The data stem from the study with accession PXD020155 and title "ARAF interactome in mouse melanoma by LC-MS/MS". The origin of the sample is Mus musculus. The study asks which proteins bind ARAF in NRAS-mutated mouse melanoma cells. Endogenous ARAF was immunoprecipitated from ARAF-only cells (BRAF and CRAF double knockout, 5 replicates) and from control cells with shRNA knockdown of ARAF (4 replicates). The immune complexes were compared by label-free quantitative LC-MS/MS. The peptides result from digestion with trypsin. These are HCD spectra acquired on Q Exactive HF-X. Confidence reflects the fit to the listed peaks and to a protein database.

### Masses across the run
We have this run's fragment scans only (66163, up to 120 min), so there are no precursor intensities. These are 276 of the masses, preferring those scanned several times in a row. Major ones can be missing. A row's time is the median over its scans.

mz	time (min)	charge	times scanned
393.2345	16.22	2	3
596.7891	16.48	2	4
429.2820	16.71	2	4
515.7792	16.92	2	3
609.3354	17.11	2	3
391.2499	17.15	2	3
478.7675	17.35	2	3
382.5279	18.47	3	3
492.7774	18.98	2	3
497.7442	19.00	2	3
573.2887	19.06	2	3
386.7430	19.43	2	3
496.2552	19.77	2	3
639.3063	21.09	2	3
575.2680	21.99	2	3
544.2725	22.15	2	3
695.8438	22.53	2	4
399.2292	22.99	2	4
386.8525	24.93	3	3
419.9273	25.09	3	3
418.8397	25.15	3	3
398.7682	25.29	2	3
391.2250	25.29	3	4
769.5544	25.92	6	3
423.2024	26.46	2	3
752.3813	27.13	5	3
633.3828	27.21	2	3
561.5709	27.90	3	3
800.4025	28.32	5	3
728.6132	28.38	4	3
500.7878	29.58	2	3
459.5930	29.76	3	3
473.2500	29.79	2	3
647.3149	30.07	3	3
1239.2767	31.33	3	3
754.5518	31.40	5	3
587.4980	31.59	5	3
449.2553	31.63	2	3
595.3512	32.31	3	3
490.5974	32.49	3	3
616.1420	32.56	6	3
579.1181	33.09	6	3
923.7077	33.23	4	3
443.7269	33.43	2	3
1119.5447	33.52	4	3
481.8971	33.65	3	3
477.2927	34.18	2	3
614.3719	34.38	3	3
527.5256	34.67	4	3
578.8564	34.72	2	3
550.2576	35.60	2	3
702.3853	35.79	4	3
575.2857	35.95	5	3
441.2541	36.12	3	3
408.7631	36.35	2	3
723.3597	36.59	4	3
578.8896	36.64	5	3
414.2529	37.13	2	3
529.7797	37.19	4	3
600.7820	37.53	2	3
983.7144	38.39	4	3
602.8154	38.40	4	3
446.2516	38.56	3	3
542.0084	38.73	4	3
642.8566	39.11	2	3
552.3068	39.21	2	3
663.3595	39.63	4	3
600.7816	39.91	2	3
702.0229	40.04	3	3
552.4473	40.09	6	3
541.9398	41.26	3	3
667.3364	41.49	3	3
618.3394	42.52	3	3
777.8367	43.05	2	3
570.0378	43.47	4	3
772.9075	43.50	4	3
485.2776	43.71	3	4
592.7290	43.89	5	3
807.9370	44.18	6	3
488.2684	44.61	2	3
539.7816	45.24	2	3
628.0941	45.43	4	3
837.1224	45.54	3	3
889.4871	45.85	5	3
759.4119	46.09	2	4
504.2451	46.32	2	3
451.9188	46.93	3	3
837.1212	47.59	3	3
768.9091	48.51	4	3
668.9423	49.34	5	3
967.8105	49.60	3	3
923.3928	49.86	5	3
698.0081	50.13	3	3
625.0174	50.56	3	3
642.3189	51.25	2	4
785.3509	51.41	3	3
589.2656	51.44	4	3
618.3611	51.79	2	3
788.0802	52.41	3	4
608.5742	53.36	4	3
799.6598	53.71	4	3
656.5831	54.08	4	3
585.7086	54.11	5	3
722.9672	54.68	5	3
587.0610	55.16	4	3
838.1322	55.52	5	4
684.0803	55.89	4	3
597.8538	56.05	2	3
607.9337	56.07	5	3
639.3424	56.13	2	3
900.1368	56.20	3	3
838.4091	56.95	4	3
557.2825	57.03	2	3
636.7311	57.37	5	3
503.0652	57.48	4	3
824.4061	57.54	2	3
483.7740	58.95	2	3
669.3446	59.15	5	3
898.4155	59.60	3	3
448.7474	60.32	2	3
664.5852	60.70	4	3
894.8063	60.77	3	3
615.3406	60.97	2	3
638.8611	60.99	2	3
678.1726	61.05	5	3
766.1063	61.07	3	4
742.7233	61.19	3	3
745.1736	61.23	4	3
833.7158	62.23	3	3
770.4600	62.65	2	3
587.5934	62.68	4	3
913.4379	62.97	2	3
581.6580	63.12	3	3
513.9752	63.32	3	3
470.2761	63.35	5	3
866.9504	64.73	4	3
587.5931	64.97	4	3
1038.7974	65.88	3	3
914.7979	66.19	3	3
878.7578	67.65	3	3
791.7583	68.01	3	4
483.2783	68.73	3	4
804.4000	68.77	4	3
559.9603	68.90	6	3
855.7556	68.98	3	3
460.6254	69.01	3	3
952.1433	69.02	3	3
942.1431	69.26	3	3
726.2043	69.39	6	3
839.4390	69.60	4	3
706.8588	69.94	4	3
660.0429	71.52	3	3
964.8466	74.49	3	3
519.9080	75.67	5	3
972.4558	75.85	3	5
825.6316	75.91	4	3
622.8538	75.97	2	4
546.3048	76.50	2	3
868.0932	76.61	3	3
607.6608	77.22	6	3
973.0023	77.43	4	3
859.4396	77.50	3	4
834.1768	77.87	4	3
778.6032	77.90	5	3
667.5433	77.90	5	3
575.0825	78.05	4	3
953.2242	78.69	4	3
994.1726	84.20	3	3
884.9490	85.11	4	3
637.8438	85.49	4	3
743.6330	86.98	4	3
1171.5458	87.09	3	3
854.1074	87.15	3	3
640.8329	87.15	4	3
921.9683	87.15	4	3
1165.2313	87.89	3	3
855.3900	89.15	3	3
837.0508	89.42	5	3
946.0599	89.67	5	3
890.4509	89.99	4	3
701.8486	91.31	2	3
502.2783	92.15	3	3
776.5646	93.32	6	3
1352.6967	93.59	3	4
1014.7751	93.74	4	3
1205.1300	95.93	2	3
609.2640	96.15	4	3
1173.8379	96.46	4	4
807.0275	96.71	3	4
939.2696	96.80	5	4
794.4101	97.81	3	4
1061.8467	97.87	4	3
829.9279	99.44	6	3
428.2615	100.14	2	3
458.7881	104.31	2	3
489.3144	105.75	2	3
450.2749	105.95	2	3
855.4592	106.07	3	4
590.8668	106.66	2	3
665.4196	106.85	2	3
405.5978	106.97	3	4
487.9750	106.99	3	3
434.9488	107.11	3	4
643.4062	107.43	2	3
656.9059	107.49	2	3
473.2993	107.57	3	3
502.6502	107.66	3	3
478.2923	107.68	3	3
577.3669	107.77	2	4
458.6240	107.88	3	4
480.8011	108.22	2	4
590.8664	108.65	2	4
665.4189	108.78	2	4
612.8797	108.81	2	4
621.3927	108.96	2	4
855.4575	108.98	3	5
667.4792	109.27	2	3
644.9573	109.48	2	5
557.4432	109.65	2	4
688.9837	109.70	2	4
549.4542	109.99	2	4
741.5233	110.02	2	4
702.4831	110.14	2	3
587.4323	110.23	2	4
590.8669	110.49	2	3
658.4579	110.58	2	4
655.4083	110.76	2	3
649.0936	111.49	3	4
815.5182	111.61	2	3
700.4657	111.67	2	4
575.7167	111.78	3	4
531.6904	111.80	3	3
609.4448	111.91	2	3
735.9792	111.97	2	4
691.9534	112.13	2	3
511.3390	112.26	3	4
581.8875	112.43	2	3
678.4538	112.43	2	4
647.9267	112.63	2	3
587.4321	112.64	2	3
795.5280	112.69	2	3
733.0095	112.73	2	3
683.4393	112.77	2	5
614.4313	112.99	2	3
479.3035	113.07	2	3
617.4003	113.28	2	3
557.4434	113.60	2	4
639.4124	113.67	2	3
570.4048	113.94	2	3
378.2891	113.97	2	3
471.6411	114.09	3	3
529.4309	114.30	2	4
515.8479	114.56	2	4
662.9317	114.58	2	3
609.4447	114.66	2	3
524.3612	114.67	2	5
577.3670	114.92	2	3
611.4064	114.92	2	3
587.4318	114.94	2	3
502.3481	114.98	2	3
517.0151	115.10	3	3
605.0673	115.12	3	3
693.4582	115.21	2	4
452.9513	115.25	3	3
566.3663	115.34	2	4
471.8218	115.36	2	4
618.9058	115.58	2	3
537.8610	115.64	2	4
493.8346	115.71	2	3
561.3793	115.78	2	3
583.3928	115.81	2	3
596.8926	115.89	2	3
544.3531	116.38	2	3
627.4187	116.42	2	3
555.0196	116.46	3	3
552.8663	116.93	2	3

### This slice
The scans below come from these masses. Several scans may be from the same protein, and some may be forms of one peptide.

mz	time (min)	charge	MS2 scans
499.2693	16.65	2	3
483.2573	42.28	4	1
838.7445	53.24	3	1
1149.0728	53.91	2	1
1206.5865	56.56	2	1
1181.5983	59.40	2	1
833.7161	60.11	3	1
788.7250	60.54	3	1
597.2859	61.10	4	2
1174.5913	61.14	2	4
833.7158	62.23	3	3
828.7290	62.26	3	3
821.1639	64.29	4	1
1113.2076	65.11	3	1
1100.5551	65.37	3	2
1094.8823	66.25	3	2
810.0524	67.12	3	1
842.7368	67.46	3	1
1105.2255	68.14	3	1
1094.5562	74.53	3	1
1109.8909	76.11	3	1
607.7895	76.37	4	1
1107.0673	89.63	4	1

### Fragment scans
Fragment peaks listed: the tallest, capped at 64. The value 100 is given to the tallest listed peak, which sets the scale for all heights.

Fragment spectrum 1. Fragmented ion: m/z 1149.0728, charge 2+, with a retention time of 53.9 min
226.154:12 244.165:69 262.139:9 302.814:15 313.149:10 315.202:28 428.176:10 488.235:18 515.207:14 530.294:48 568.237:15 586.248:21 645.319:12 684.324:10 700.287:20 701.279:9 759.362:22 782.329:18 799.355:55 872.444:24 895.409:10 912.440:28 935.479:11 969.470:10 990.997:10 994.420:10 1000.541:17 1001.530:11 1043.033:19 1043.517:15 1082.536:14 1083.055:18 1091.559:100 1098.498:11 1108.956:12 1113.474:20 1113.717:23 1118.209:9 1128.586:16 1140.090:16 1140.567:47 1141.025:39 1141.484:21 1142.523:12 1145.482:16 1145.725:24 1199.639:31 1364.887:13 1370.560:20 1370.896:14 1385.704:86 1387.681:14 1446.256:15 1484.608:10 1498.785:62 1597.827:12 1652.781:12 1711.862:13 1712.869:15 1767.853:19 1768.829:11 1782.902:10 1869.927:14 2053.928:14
Labelled peaks: [(244.165, "y2"), (315.202, "y3"), (530.294, "y5"), (645.319, "y6"), (759.362, "y7"), (872.444, "y8"), (1000.541, "y9"), (1128.586, "y10"), (1199.639, "y11"), (1385.704, "y13"), (1498.785, "y14"), (1597.827, "y15"), (1782.902, "y17"), (935.479, "y18++"), (1043.033, "y20++"), (1091.559, "y21++"), (428.176, "b4"), (515.207, "b5"), (586.248, "b6"), (700.287, "b7"), (799.355, "b8"), (912.440, "b9"), (969.470, "b10"), (1098.498, "b11"), (1767.853, "b17"), (226.154, "y2-H2O"), (990.997, "y19-NH3++"), (1082.536, "y21-H2O++"), (1083.055, "y21-NH3++"), (568.237, "b6-H2O"), (782.329, "b8-NH3"), (895.409, "b9-NH3"), (1140.567, "prec-NH3++"), (313.149, "internal PSQ")]
Leading candidate: DPSQSANVLGEAQKLNDSQAPK
Assignment confidence: 0.99
Other contenders: none in contention

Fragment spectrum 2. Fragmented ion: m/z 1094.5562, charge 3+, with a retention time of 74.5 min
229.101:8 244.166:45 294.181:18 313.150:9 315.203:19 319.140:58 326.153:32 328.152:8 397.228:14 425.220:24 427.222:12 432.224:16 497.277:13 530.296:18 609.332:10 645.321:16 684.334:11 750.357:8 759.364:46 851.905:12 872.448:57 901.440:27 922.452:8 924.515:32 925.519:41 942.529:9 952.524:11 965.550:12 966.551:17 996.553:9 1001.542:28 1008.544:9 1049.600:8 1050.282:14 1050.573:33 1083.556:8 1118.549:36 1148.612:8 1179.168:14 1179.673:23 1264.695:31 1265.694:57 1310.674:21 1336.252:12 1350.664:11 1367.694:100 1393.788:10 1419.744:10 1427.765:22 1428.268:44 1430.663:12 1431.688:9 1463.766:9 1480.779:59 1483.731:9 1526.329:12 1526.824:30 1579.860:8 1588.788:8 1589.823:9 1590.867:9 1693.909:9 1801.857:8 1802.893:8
Compared with scan 1, the neutral mass is about 984.52 Da heavier. Shared peaks include that scan's y2, y3, y5, y6, y7 and y8.
Labelled peaks: [(244.166, "y2"), (315.203, "y3"), (530.296, "y5"), (645.321, "y6"), (759.364, "y7"), (872.448, "y8"), (1310.674, "y12"), (1367.694, "y13"), (1480.779, "y14"), (1579.860, "y15"), (319.140, "b3"), (432.224, "b4"), (1118.549, "b10"), (851.905, "b16++"), (1801.857, "b17"), (901.440, "b17++"), (1350.664, "y13-NH3"), (750.357, "b14-H2O++"), (313.150, "internal PSQ")]
Leading candidate: NGFIQSLKDDPSQSANVLGE[-18.0106]AQKLNDSQAPK
Assignment confidence: 0.55
Other contenders: another sequence or form, 0.45

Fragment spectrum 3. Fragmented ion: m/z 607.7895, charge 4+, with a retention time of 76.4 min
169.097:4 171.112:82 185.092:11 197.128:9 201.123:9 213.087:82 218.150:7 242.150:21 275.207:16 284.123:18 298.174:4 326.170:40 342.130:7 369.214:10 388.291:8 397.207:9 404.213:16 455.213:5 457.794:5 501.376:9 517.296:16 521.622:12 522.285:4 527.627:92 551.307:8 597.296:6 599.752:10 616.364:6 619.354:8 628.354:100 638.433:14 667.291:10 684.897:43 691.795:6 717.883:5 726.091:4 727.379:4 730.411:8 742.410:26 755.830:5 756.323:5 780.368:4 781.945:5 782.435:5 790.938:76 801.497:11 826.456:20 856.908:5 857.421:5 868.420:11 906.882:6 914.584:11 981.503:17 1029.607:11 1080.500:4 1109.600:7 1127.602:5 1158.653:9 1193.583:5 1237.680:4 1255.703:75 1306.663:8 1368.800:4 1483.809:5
Labelled peaks: [(218.150, "y2"), (404.213, "y4"), (517.296, "y5"), (616.364, "y6"), (730.411, "y7"), (599.752, "b10++"), (691.795, "b12++"), (755.830, "b13++"), (906.882, "b16++"), (201.123, "y2-NH3")]
Leading candidate: NGFIQS[+79.9663]LKDDPSQSTNVLGEAK
Assignment confidence: 0.40
Other contenders: NGFIQSLKDDPS[+79.9663]QSTNVLGEAK, 0.20; NGFIQSLKDDPSQS[+79.9663]TNVLGEAK, 0.15; another sequence or form, 0.25
The fragments leave the site open.

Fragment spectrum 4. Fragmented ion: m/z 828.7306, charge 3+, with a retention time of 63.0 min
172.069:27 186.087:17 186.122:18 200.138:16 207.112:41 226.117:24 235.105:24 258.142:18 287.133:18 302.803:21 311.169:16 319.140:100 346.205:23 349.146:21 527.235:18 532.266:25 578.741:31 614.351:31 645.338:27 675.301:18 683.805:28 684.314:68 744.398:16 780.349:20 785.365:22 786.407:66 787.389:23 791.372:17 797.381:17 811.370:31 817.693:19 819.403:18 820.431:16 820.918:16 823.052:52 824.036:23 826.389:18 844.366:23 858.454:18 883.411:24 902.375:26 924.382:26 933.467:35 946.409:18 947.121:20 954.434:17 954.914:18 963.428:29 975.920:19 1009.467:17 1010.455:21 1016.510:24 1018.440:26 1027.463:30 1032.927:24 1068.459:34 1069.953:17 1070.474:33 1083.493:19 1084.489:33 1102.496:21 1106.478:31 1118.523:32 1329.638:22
Labelled peaks: [(346.205, "y3"), (532.266, "y5"), (858.454, "y8"), (1016.510, "y10"), (172.069, "b2"), (319.140, "b3"), (578.741, "b10++"), (258.142, "y2-NH3"), (954.434, "y18-NH3++"), (823.052, "prec-NH3+++")]
Leading candidate: NGFIQSLKDDPSQSANVLGEAQK, carrying a potassium ion in place of a proton (+37.956 Da) at an undetermined site
Assignment confidence: 0.40
Other contenders: another sequence or form, 0.60

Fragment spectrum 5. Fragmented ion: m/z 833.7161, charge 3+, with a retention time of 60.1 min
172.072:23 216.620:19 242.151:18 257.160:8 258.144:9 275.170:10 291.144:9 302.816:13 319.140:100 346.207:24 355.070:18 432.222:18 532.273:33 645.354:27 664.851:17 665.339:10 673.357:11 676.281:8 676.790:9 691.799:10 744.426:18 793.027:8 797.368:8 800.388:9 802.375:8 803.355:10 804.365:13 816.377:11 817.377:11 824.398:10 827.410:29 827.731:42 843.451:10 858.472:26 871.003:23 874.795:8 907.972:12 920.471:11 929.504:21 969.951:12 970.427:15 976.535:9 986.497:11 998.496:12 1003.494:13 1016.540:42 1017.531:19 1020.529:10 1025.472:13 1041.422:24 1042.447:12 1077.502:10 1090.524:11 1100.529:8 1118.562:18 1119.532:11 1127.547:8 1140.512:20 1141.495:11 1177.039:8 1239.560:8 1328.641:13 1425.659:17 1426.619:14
Labelled peaks: [(275.170, "y2"), (346.207, "y3"), (532.273, "y5"), (645.354, "y6"), (744.426, "y7"), (858.472, "y8"), (929.504, "y9"), (1016.540, "y10"), (664.851, "y13++"), (970.427, "y18++"), (172.072, "b2"), (319.140, "b3"), (432.222, "b4"), (1177.039, "b22++"), (257.160, "y2-H2O"), (258.144, "y2-NH3"), (1127.547, "y11-NH3"), (1025.472, "y19-H2O++"), (291.144, "a3"), (242.151, "internal IQ")]
Leading candidate: NGFIQSLKDDPSQSANVLGEAQK and an iron(III) ion in place of three protons (+52.911 Da), position not fixed by the fragments
Assignment confidence: 0.90
Other contenders: none in contention

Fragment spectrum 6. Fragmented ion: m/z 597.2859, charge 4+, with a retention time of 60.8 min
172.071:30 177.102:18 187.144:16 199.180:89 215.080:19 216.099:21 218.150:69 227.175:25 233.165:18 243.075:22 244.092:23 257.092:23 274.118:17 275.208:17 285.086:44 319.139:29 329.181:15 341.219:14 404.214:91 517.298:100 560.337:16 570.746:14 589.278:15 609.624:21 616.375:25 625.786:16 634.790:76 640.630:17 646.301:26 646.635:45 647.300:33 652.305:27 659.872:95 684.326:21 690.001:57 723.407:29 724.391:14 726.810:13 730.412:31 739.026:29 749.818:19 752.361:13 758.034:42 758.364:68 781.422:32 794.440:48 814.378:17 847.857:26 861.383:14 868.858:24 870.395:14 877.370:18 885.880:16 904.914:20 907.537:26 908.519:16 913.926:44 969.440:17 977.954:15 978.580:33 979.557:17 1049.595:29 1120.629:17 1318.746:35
Labelled peaks: [(218.150, "y2"), (404.214, "y4"), (517.298, "y5"), (616.375, "y6"), (730.412, "y7"), (749.818, "y14++"), (870.395, "y16++"), (913.926, "y17++"), (609.624, "y17+++"), (977.954, "y18++"), (652.305, "y18+++"), (690.001, "y19+++"), (739.026, "y20+++"), (758.034, "y21+++"), (172.071, "b2"), (319.139, "b3"), (885.880, "b16++"), (329.181, "y3-H2O"), (904.914, "y17-H2O++"), (969.440, "y18-NH3++"), (877.370, "b16-NH3++"), (758.364, "y21+++ 13C")]
Leading candidate: NGFIQSLKDDPSQSTNVLGEAK with a calcium ion in place of two protons (+37.947 Da) (unlocalised)
Assignment confidence: 0.90
Other contenders: none in contention

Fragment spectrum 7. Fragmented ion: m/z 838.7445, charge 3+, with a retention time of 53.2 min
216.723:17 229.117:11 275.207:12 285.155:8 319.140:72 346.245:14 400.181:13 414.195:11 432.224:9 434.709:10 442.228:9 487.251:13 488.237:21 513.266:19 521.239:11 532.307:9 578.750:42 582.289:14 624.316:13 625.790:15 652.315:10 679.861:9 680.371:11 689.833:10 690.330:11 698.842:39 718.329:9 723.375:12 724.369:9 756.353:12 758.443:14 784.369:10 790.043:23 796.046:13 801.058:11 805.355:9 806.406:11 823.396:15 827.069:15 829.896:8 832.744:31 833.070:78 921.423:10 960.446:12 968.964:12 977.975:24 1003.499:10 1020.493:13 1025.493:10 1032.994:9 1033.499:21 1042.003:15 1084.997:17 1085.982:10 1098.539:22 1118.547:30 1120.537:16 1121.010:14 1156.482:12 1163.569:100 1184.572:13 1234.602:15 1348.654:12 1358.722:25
Labelled peaks: [(275.207, "y2"), (346.245, "y3"), (532.307, "y5"), (1358.722, "y13"), (679.861, "y13++"), (977.975, "y18++"), (1042.003, "y19++"), (1098.539, "y20++"), (319.140, "b3"), (432.224, "b4"), (521.239, "b9++"), (1156.482, "b10"), (578.750, "b10++"), (1084.997, "b20++"), (1184.572, "b22++"), (805.355, "y15-NH3++"), (968.964, "y18-H2O++"), (1032.994, "y19-H2O++"), (1033.499, "y19-NH3++"), (1163.569, "y21-NH3++"), (832.744, "prec-H2O+++"), (833.070, "prec-NH3+++"), (400.181, "internal PSQS")]
Leading candidate: NGFIQSLKDDPSQSTNVLGEAKK + a potassium ion in place of a proton (+37.956 Da) (site open)
Assignment confidence: 0.40
Other contenders: another sequence or form, 0.60

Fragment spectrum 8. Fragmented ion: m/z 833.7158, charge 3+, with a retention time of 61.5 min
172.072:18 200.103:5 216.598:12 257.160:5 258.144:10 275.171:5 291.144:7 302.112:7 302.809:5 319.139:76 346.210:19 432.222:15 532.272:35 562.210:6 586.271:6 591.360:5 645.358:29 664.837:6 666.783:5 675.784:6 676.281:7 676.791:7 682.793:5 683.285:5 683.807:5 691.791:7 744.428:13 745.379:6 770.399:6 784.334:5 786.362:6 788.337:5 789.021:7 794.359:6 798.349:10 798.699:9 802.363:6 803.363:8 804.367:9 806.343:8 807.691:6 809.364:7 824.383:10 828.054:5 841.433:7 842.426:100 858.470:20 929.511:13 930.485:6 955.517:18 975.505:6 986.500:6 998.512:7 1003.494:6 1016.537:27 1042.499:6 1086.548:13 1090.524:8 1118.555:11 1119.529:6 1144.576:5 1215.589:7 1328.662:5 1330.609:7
The same precursor as scan 5. The peaks in common include that scan's y3, y5, y6, y7, y8, y9, y10 and y13++.
Labelled peaks: [(275.171, "y2"), (346.210, "y3"), (532.272, "y5"), (645.358, "y6"), (744.428, "y7"), (858.470, "y8"), (929.511, "y9"), (1016.537, "y10"), (1144.576, "y11"), (1328.662, "y13"), (664.837, "y13++"), (806.343, "y15++"), (172.072, "b2"), (319.139, "b3"), (432.222, "b4"), (257.160, "y2-H2O"), (258.144, "y2-NH3"), (841.433, "y8-NH3"), (998.512, "y10-H2O"), (302.112, "b3-NH3"), (291.144, "a3"), (828.054, "prec-NH3+++"), (200.103, "internal AQ")]
Leading candidate: NGFIQSLKDDPSQSANVLGEAQK + an iron(III) ion in place of three protons (+52.911 Da) (site open)
Assignment confidence: 0.90
Other contenders: none in contention

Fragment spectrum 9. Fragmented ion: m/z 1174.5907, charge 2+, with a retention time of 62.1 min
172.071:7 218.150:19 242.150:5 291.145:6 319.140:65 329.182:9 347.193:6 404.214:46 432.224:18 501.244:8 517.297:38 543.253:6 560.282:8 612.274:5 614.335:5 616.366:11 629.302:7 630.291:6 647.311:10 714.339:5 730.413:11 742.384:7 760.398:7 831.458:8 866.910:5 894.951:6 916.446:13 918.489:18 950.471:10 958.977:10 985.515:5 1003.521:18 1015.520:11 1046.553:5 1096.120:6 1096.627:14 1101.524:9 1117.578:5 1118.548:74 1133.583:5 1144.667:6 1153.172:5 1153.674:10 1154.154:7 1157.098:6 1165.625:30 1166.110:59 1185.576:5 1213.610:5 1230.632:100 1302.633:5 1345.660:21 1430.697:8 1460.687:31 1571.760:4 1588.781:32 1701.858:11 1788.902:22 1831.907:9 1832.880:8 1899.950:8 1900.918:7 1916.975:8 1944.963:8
Compared with scan 6, this peptide measures about 37.95 Da lighter. Shared peaks include that scan's b2, b3, y2, y4, y5, y6 and y7. Moved by the same mass, divided by the ion's charge: that scan's b16++ to 866.910, y17++ to 894.951, y18++ to 958.977.
Labelled peaks: [(218.150, "y2"), (347.193, "y3"), (404.214, "y4"), (517.297, "y5"), (616.366, "y6"), (730.413, "y7"), (831.458, "y8"), (918.489, "y9"), (1046.553, "y10"), (1133.583, "y11"), (1230.632, "y12"), (1345.660, "y13"), (1460.687, "y14"), (1588.781, "y15"), (1701.858, "y16"), (1788.902, "y17"), (894.951, "y17++"), (958.977, "y18++"), (1015.520, "y19++"), (1117.578, "y21++"), (172.071, "b2"), (319.140, "b3"), (432.224, "b4"), (560.282, "b5"), (647.311, "b6"), (760.398, "b7"), (1003.521, "b9"), (1118.548, "b10"), (1302.633, "b12"), (1430.697, "b13"), (866.910, "b16++"), (916.446, "b17++"), (1944.963, "b18"), (329.182, "y3-H2O"), (1213.610, "y12-NH3"), (1571.760, "y15-NH3"), (950.471, "y18-NH3++"), (543.253, "b5-NH3"), (629.302, "b6-H2O"), (630.291, "b6-NH3"), (742.384, "b7-H2O"), (985.515, "b9-H2O"), (291.145, "a3"), (1916.975, "a18"), (242.150, "internal IQ")]
Leading candidate: NGFIQSLKDDPSQSTNVLGEAK
Assignment confidence: 0.99
Other contenders: none in contention

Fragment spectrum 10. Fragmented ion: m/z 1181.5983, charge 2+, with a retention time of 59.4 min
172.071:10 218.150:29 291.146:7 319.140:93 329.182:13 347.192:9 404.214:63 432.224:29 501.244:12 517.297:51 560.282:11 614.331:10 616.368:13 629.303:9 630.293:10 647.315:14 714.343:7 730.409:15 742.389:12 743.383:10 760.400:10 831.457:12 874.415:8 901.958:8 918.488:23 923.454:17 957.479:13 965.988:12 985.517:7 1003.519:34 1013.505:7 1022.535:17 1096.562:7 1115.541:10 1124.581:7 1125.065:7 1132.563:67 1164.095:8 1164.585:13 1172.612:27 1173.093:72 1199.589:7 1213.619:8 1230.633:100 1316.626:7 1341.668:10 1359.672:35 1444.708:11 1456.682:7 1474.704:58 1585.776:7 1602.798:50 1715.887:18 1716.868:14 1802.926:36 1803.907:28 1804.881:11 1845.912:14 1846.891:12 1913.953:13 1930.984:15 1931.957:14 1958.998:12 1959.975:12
Labelled peaks: no ion series assigned
Leading candidate: not identified

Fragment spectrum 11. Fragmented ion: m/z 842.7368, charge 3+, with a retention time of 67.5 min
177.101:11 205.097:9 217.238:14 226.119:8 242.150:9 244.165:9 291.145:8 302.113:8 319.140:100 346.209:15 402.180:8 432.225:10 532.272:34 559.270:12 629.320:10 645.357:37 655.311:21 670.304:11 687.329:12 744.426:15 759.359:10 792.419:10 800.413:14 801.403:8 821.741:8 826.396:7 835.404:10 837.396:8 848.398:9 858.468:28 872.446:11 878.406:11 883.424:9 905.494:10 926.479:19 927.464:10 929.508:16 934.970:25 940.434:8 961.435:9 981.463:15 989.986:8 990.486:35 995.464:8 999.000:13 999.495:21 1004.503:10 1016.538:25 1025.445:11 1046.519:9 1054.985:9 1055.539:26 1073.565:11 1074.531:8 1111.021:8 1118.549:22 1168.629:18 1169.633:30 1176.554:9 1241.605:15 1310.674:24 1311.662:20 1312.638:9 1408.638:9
Relative to scan 5, this peptide measures about 27.06 Da heavier. Recurring here: that scan's b4, y3, y5, y6, y7, y8, y9 and y10.
Labelled peaks: [(346.209, "y3"), (532.272, "y5"), (645.357, "y6"), (744.426, "y7"), (858.468, "y8"), (929.508, "y9"), (1016.538, "y10"), (1408.638, "y13"), (319.140, "b3"), (432.225, "b4"), (1118.549, "b10"), (1310.674, "y13-H3PO4"), (934.970, "y18-H3PO4++"), (999.000, "y19-H3PO4++"), (1055.539, "y20-H3PO4++"), (302.113, "b3-NH3"), (291.145, "a3"), (177.101, "internal GF-CO"), (205.097, "internal GF"), (242.150, "internal IQ"), (999.495, "y19-H3PO4++ 13C")]
Leading candidate: NGFIQSLKDDPS[+79.9663]QSANVLGEAQK
Assignment confidence: 0.95
Other contenders: none in contention

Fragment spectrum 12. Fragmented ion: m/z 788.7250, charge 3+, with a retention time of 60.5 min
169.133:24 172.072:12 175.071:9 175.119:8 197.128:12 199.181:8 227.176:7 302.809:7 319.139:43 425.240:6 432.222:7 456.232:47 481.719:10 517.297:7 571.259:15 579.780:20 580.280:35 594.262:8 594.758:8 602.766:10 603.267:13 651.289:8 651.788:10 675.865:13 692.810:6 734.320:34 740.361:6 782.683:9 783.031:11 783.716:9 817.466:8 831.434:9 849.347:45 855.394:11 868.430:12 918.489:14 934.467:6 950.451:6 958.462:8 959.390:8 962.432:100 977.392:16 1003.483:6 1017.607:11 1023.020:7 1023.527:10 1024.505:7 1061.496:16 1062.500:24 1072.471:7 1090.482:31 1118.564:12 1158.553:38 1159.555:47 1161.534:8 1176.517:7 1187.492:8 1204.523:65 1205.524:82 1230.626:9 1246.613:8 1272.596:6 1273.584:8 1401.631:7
Labelled peaks: [(517.297, "y5"), (918.489, "y9"), (1246.613, "y12"), (1023.527, "y19++"), (172.072, "b2"), (319.139, "b3"), (432.222, "b4"), (1118.564, "b10"), (958.462, "y18-NH3++")]
Leading candidate: NGFIQSLKDDP[+15.9949]SQSTNVLGEAK
Assignment confidence: 0.35
Other contenders: another sequence or form, 0.65

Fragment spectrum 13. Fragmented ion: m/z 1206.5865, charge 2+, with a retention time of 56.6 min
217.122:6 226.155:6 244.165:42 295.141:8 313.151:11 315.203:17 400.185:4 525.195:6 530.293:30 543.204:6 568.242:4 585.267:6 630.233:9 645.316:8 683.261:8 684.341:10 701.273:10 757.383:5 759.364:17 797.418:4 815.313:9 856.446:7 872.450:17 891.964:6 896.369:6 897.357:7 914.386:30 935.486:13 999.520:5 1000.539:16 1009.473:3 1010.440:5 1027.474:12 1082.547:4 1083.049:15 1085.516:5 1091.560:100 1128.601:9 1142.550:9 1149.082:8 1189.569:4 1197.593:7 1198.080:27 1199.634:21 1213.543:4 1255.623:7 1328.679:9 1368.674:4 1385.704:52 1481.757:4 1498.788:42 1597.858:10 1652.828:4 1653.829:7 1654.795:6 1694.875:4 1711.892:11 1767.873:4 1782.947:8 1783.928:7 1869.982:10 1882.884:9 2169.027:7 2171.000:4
Against scan 1, this peptide measures about 115.03 Da heavier. Shared peaks include that scan's y9, y10, y11, y13, y14, y15, y18++ and y21++. Shifted by that mass: scan 1's b4 to 543.204 (b5 here), b5 to 630.233 (b6 here), b6 to 701.273 (b7 here), b7 to 815.313 (b8 here), b8 to 914.386 (b9 here).
Labelled peaks: [(244.165, "y2"), (315.203, "y3"), (530.293, "y5"), (645.316, "y6"), (759.364, "y7"), (872.450, "y8"), (1000.539, "y9"), (1128.601, "y10"), (1199.634, "y11"), (1328.679, "y12"), (1385.704, "y13"), (1498.788, "y14"), (1597.858, "y15"), (1711.892, "y16"), (856.446, "y16++"), (1782.947, "y17"), (891.964, "y17++"), (1869.982, "y18"), (935.486, "y18++"), (999.520, "y19++"), (1091.560, "y21++"), (1149.082, "y22++"), (543.204, "b5"), (630.233, "b6"), (701.273, "b7"), (815.313, "b8"), (914.386, "b9"), (1027.474, "b10"), (1213.543, "b12"), (1653.829, "b16"), (1767.873, "b17"), (1882.884, "b18"), (2169.027, "b21"), (226.155, "y2-H2O"), (1368.674, "y13-NH3"), (684.341, "y13-H2O++"), (1481.757, "y14-NH3"), (1694.875, "y16-NH3"), (1082.547, "y21-H2O++"), (1083.049, "y21-NH3++"), (525.195, "b5-H2O"), (683.261, "b7-H2O"), (896.369, "b9-H2O"), (897.357, "b9-NH3"), (1009.473, "b10-H2O"), (1010.440, "b10-NH3"), (1197.593, "prec-H2O++"), (1198.080, "prec-NH3++"), (295.141, "internal PSQ-H2O"), (313.151, "internal PSQ"), (400.185, "internal PSQS"), (585.267, "internal PSQSAN")]
Leading candidate: DDPSQSANVLGEAQKLNDSQAPK
Assignment confidence: 0.99
Other contenders: none in contention

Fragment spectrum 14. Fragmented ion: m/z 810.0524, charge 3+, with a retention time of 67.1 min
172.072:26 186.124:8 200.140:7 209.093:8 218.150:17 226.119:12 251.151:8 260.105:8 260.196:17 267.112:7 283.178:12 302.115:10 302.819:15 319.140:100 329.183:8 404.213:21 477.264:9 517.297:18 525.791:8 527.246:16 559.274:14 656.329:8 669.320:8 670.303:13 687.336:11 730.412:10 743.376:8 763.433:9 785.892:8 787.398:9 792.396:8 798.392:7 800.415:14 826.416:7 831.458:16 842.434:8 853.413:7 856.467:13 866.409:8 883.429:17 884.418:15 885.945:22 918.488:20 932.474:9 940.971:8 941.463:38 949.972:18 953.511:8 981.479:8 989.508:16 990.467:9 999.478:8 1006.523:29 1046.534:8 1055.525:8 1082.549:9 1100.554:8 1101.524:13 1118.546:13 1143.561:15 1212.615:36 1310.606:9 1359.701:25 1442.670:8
Against scan 9, the neutral mass is about 79.97 Da heavier. Recurring here: that scan's b3, b10, y2, y4, y5, y7, y8 and y9. Shifted by that mass: that scan's y12 to 1310.606.
Labelled peaks: [(218.150, "y2"), (404.213, "y4"), (517.297, "y5"), (730.412, "y7"), (831.458, "y8"), (918.488, "y9"), (1310.606, "y12"), (172.072, "b2"), (319.140, "b3"), (1118.546, "b10"), (200.140, "y2-H2O"), (329.183, "y3-H2O"), (1212.615, "y12-H3PO4"), (1442.670, "y14-H3PO4"), (785.892, "y15-H3PO4++"), (842.434, "y16-H3PO4++"), (885.945, "y17-H3PO4++"), (949.972, "y18-H3PO4++"), (1006.523, "y19-H3PO4++"), (302.115, "b3-NH3"), (743.376, "b7-NH3"), (1101.524, "b10-NH3")]
Leading candidate: NGFIQSLKDDPS[+79.9663]QSTNVLGEAK
Assignment confidence: 0.98
Other contenders: none in contention

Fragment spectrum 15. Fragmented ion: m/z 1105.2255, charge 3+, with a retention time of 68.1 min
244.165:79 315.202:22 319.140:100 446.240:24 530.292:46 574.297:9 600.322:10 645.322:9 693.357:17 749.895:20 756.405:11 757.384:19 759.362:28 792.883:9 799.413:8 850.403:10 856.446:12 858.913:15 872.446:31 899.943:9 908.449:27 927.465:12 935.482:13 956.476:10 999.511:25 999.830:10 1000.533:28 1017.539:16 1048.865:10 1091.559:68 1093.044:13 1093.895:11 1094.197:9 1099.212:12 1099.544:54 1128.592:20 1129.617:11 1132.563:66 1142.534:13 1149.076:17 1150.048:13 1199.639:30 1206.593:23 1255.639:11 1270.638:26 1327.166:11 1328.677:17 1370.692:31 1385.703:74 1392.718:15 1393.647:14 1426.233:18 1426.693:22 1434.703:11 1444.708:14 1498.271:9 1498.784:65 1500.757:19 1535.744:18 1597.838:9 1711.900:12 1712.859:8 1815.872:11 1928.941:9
Labelled peaks: no ion series assigned
Leading candidate: unknown

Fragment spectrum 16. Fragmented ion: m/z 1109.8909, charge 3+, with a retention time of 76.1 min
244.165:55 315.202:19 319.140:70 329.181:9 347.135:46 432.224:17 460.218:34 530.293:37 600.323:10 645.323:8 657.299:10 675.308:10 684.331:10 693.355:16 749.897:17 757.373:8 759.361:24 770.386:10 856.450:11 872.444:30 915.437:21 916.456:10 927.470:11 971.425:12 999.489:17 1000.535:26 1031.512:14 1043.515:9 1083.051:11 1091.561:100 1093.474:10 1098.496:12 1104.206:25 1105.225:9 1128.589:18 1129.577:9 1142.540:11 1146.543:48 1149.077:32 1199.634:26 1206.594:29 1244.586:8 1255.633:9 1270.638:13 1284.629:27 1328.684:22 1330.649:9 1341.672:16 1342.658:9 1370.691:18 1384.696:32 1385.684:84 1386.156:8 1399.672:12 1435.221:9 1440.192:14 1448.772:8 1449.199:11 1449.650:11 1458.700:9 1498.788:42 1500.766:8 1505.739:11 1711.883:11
Labelled peaks: no ion series assigned
Leading candidate: unassigned

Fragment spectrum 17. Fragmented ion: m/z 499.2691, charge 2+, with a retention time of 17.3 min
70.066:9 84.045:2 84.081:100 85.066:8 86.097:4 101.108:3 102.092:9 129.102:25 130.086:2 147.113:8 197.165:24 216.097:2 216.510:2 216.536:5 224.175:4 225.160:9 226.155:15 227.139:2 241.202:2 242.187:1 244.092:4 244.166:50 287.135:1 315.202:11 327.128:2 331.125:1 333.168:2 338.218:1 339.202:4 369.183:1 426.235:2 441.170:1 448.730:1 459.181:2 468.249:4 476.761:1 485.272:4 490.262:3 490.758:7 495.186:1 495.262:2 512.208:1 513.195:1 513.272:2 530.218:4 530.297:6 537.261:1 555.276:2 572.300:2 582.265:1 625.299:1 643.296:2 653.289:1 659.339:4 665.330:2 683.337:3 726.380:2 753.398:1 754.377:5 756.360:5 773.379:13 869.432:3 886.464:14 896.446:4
Labelled peaks: [(147.113, "y1"), (244.166, "y2"), (315.202, "y3"), (530.297, "y5"), (659.339, "y6"), (756.360, "y7"), (869.432, "y8"), (242.187, "b2"), (339.202, "b3"), (468.249, "b4"), (555.276, "b5"), (683.337, "b6"), (754.377, "b7"), (129.102, "y1-H2O"), (130.086, "y1-NH3"), (226.155, "y2-H2O"), (227.139, "y2-NH3"), (426.235, "y4-NH3"), (513.272, "y5-NH3"), (224.175, "b2-H2O"), (225.160, "b2-NH3"), (537.261, "b5-H2O"), (665.330, "b6-H2O"), (333.168, "b6-H2O++"), (369.183, "b7-NH3++"), (101.108, "a1"), (726.380, "a7"), (490.262, "prec-H2O++"), (490.758, "prec-NH3++"), (287.135, "internal SQA"), (70.066, "immonium P"), (84.045, "immonium E-H2O"), (84.081, "immonium K-NH3"), (86.097, "immonium L/I")]
Leading candidate: KLN[-17.0265]ESQAPK
Assignment confidence: 0.60
Other contenders: KLNESQ[-17.0265]APK, 0.10; another sequence or form, 0.30
The fragments leave the site open.

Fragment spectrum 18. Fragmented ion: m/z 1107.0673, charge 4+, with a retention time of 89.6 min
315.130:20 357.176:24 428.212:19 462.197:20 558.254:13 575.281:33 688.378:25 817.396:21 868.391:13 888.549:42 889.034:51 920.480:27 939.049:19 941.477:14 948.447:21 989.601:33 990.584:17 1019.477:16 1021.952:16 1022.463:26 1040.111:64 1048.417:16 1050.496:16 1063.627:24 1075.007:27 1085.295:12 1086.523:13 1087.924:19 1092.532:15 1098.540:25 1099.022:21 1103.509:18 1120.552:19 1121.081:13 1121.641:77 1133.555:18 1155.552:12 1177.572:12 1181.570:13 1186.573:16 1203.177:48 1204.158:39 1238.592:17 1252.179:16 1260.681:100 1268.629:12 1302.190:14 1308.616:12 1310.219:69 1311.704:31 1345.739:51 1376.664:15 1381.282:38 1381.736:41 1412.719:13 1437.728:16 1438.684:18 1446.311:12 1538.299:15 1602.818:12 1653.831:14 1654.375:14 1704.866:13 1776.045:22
Labelled peaks: [(1063.627, "y9"), (1776.045, "y16"), (888.549, "y16++"), (939.049, "y17++"), (989.601, "y18++"), (1040.111, "y19++"), (1121.641, "y20++"), (1203.177, "y21++"), (1260.681, "y22++"), (1310.219, "y23++"), (1345.739, "y24++"), (1381.282, "y25++"), (1538.299, "y28++"), (1602.818, "y29++"), (357.176, "b3"), (428.212, "b4"), (575.281, "b5"), (688.378, "b6"), (817.396, "b7"), (948.447, "b8"), (1019.477, "b9"), (1120.552, "b10"), (1252.179, "y22-NH3++"), (558.254, "b5-NH3"), (1103.509, "b10-NH3"), (1092.532, "a10"), (315.130, "internal NEA"), (462.197, "internal NEAF")]
Leading candidate: INEAFIEMATTEDAQAAVDYYTTTPALVFGKPVRVHLSQK
Assignment confidence: 0.99
Other contenders: none in contention

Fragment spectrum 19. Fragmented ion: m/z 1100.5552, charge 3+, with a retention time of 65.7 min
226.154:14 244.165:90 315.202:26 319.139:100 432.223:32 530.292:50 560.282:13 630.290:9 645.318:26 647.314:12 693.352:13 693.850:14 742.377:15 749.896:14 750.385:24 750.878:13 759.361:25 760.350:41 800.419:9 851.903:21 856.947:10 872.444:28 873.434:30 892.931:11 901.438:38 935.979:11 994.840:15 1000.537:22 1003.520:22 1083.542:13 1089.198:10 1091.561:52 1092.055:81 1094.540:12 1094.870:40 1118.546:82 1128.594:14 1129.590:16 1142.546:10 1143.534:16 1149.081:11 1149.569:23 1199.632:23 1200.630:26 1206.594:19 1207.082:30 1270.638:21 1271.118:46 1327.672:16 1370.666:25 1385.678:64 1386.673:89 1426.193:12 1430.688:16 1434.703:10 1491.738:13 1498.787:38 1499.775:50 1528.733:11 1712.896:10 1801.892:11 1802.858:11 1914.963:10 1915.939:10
Relative to scan 13, this peptide measures about 887.49 Da heavier. The peaks in common include that scan's y7, y8, y9, y10, y11, y14, y21++ and y22++. Moved by the same mass: that scan's b5 to 1430.688 (b13 here), b10 to 1914.963 (b18 here).
Labelled peaks: [(244.165, "y2"), (315.202, "y3"), (530.292, "y5"), (645.318, "y6"), (759.361, "y7"), (872.444, "y8"), (1000.537, "y9"), (1128.594, "y10"), (1199.632, "y11"), (693.352, "y13++"), (1498.787, "y14"), (749.896, "y14++"), (1091.561, "y21++"), (1149.081, "y22++"), (1206.594, "y23++"), (1270.638, "y24++"), (1434.703, "y27++"), (319.139, "b3"), (432.223, "b4"), (560.282, "b5"), (647.314, "b6"), (1003.520, "b9"), (1118.546, "b10"), (1430.688, "b13"), (851.903, "b16++"), (901.438, "b17++"), (1914.963, "b18"), (1528.733, "b29++"), (226.154, "y2-H2O"), (1426.193, "y27-NH3++"), (630.290, "b6-NH3"), (742.377, "b7-H2O"), (892.931, "b17-NH3++"), (1094.540, "prec-H2O+++"), (1094.870, "prec-NH3+++"), (693.850, "y13++ 13C"), (1092.055, "y21++ 13C"), (1129.590, "y10 13C"), (1200.630, "y11 13C")]
Leading candidate: NGFIQSLKDDPSQSANVLGEAQKLNDSQAPK
Assignment confidence: 0.99
Other contenders: none in contention

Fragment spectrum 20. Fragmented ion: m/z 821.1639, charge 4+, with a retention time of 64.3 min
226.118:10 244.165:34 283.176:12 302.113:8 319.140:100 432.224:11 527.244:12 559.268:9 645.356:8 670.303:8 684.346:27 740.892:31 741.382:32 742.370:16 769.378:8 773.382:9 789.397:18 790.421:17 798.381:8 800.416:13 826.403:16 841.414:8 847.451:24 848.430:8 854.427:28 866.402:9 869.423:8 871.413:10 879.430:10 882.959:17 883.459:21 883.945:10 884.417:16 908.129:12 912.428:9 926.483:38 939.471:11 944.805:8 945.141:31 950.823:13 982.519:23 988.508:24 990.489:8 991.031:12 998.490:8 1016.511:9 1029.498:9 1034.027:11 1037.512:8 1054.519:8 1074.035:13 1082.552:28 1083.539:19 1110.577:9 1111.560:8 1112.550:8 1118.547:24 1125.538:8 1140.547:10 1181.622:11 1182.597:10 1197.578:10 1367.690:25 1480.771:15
Against scan 19, this peptide measures about 18.02 Da lighter. Recurring here: that scan's b3, b4, b10 and y2. Moved by the same mass, divided by the ion's charge: that scan's y8 to 854.427, y9 to 982.519, y10 to 1110.577, y11 to 1181.622, y13++ to 684.346.
Labelled peaks: [(244.165, "y2"), (854.427, "y8"), (982.519, "y9"), (1110.577, "y10"), (1181.622, "y11"), (1367.690, "y13"), (684.346, "y13++"), (1480.771, "y14"), (740.892, "y14++"), (790.421, "y15++"), (847.451, "y16++"), (882.959, "y17++"), (926.483, "y18++"), (1034.027, "y20++"), (1082.552, "y21++"), (1197.578, "y23++"), (841.414, "y24+++"), (908.129, "y26+++"), (950.823, "y27+++"), (988.508, "y28+++"), (1037.512, "y29+++"), (319.140, "b3"), (432.224, "b4"), (1118.547, "b10"), (1074.035, "y21-NH3++"), (302.113, "b3-NH3"), (883.459, "y17++ 13C")]
Leading candidate: NGFIQSLKDDPSQSANVLGEAQKLND[-18.0106]SQAPK
Assignment confidence: 0.60
Other contenders: NGFIQSLKDDPSQSANVLGEAQKLNDS[-18.0106]QAPK, 0.25; another sequence or form, 0.15
The fragments leave the site open.

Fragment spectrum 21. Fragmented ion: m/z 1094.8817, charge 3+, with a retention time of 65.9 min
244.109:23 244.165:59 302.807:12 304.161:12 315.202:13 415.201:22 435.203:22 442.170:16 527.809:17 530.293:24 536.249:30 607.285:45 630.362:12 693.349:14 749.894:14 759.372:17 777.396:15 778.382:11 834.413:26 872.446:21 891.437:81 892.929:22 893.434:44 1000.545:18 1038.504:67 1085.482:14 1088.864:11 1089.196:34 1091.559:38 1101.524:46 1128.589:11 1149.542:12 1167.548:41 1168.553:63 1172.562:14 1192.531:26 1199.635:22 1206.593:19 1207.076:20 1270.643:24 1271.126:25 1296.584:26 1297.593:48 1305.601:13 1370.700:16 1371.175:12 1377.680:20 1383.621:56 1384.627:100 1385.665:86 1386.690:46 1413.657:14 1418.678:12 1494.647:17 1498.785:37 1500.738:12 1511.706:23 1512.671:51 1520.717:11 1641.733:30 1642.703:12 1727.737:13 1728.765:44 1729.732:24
Relative to scan 19, the neutral mass is about 17.02 Da lighter. The peaks in common include that scan's y10, y11, y13++, y14, y14++, y21++, y23++ and y24++. Moved by the same mass, divided by the ion's charge: that scan's b4 to 415.201, b10 to 1101.524, b13 to 1413.657, b17++ to 892.929.
Labelled peaks: [(244.165, "y2"), (315.202, "y3"), (530.293, "y5"), (759.372, "y7"), (872.446, "y8"), (1000.545, "y9"), (1128.589, "y10"), (1199.635, "y11"), (693.349, "y13++"), (1498.785, "y14"), (749.894, "y14++"), (1091.559, "y21++"), (1206.593, "y23++"), (1270.643, "y24++"), (1370.700, "y26++"), (415.201, "b4"), (1101.524, "b10"), (1413.657, "b13"), (892.929, "b17++"), (1511.706, "b29-NH3++"), (1385.665, "a13"), (1088.864, "prec-H2O+++"), (1089.196, "prec-NH3+++"), (893.434, "b17++ 13C")]
Leading candidate: N[-17.0265]GFIQSLKDDPSQSANVLGEAQKLNDSQAPK
Assignment confidence: 0.65
Other contenders: NGFIQ[-17.0265]SLKDDPSQSANVLGEAQKLNDSQAPK, 0.10; another sequence or form, 0.25
The fragments leave the site open.

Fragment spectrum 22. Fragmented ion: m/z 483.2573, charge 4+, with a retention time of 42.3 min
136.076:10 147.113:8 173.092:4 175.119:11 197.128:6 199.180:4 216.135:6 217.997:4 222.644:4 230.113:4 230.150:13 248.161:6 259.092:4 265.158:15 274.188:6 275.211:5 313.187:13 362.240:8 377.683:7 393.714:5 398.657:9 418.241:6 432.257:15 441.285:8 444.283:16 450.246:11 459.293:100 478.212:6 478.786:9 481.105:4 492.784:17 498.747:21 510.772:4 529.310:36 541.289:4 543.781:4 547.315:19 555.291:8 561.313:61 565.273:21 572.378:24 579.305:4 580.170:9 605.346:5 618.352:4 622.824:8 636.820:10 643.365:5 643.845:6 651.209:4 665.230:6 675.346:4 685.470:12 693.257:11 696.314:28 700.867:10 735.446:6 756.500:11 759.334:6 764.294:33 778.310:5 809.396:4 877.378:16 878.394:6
Labelled peaks: [(175.119, "y1"), (450.246, "y3"), (565.273, "y4"), (696.314, "y5"), (809.396, "y6"), (393.714, "b7++"), (492.784, "b9++"), (561.313, "b10++")]
Leading candidate: GRVETSRVVHIMDFQR
Assignment confidence: 0.90
Other contenders: none in contention

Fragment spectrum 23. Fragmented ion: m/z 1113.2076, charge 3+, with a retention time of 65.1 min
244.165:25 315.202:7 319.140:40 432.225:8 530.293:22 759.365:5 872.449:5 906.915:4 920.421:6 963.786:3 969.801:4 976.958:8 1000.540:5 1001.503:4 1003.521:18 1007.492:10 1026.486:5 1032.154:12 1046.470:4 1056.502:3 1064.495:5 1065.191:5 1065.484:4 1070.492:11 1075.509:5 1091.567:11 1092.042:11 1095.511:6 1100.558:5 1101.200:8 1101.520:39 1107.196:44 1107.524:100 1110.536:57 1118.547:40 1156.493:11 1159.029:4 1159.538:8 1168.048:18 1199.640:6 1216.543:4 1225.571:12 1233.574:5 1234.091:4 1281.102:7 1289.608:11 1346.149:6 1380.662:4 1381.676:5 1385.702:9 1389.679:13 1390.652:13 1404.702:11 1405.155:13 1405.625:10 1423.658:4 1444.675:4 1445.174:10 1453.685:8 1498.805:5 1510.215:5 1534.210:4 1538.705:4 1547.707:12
Against scan 19, this peptide measures about 37.96 Da heavier. The peaks in common include that scan's y3, y5, y7, y8, y9, y11, y14 and y21++. Moved by the same mass, divided by the ion's charge: scan 19's b10 to 1156.493, b17++ to 920.421, b29++ to 1547.707, y22++ to 1168.048, y23++ to 1225.571.
Labelled peaks: [(244.165, "y2"), (315.202, "y3"), (530.293, "y5"), (759.365, "y7"), (872.449, "y8"), (1000.540, "y9"), (1199.640, "y11"), (1385.702, "y13"), (1498.805, "y14"), (1091.567, "y21++"), (1168.048, "y22++"), (1225.571, "y23++"), (1289.608, "y24++"), (1346.149, "y25++"), (1389.679, "y26++"), (1453.685, "y27++"), (319.140, "b3"), (432.225, "b4"), (1003.521, "b9"), (1156.493, "b10"), (920.421, "b17++"), (976.958, "b18++"), (1233.574, "b23++"), (1547.707, "b29++"), (1159.029, "y22-H2O++"), (1159.538, "y22-NH3++"), (1216.543, "y23-H2O++"), (1380.662, "y26-H2O++"), (1444.675, "y27-H2O++"), (1445.174, "y27-NH3++"), (1538.705, "b29-H2O++"), (1107.196, "prec-H2O+++"), (1107.524, "prec-NH3+++")]
Leading candidate: NGFIQSLKDDPSQSANVLGEAQKLNDSQAPK with a potassium ion in place of a proton (+37.956 Da); the site is not settled
Assignment confidence: 0.90
Other contenders: none in contention

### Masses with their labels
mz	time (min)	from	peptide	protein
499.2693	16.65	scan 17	KLN[-17.0265]ESQAPK (uncertain)	spa of Staphylococcus aureus, a contaminant, if the peptide is right
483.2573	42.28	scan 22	GRVETSRVVHIMDFQR	Matr3
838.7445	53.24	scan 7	NGFIQSLKDDPSQSTNVLGEAKK and a potassium ion in place of a proton (+37.956 Da), position not fixed by the fragments (only a guess)	spa of Staphylococcus aureus, a contaminant, if the peptide is right
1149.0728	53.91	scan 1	DPSQSANVLGEAQKLNDSQAPK	spa of Staphylococcus aureus, a contaminant
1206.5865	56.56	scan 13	DDPSQSANVLGEAQKLNDSQAPK	spa of Staphylococcus aureus, a contaminant
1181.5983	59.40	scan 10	unknown	-
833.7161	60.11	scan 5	NGFIQSLKDDPSQSANVLGEAQK + an iron(III) ion in place of three protons (+52.911 Da) (site open)	spa of Staphylococcus aureus, a contaminant
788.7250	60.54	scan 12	NGFIQSLKDDP[+15.9949]SQSTNVLGEAK (only a guess)	spa of Staphylococcus aureus, a contaminant, if the peptide is right
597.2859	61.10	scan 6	NGFIQSLKDDPSQSTNVLGEAK plus a calcium ion in place of two protons (+37.947 Da), site not determined	spa of Staphylococcus aureus, a contaminant
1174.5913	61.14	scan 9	NGFIQSLKDDPSQSTNVLGEAK	spa of Staphylococcus aureus, a contaminant
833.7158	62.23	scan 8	NGFIQSLKDDPSQSANVLGEAQK, carrying an iron(III) ion in place of three protons (+52.911 Da) at an undetermined site	spa of Staphylococcus aureus, a contaminant
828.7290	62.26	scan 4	NGFIQSLKDDPSQSANVLGEAQK with a potassium ion in place of a proton (+37.956 Da) (unlocalised) (only a guess)	spa of Staphylococcus aureus, a contaminant, if the peptide is right
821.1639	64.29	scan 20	NGFIQSLKDDPSQSANVLGEAQKLND[-18.0106]SQAPK (site uncertain)	spa of Staphylococcus aureus, a contaminant
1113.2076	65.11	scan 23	NGFIQSLKDDPSQSANVLGEAQKLNDSQAPK + a potassium ion in place of a proton (+37.956 Da) (site open)	spa of Staphylococcus aureus, a contaminant
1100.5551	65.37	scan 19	NGFIQSLKDDPSQSANVLGEAQKLNDSQAPK	spa of Staphylococcus aureus, a contaminant
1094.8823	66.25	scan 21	N[-17.0265]GFIQSLKDDPSQSANVLGEAQKLNDSQAPK (uncertain)	spa of Staphylococcus aureus, a contaminant, if the peptide is right
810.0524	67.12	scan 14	NGFIQSLKDDPS[+79.9663]QSTNVLGEAK	spa of Staphylococcus aureus, a contaminant
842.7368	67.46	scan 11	NGFIQSLKDDPS[+79.9663]QSANVLGEAQK	spa of Staphylococcus aureus, a contaminant
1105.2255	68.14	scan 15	unknown	-
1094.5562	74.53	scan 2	NGFIQSLKDDPSQSANVLGE[-18.0106]AQKLNDSQAPK (uncertain)	spa of Staphylococcus aureus, a contaminant, if the peptide is right
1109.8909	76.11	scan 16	unknown	-
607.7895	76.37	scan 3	NGFIQS[+79.9663]LKDDPSQSTNVLGEAK (only a guess)	spa of Staphylococcus aureus, a contaminant, if the peptide is right
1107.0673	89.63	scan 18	INEAFIEMATTEDAQAAVDYYTTTPALVFGKPVRVHLSQK	Matr3

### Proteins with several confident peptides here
- Scans 1, 5, 6, 8, 9, 11, 13, 14, 19, 20 and 23: 5 peptides of Immunoglobulin G-binding protein A (spa, P38507, Staphylococcus aureus), a common contaminant. These scans cover residues 62-92 and 123-144 of its 508 residues. Scans 2, 3, 4, 7, 12, 17 and 21 may belong here too.
- Scans 18 and 22: 2 peptides of Matrin-3 (Matr3, Q8K310). These scans cover residues 392-407 and 434-473 of its 846 residues.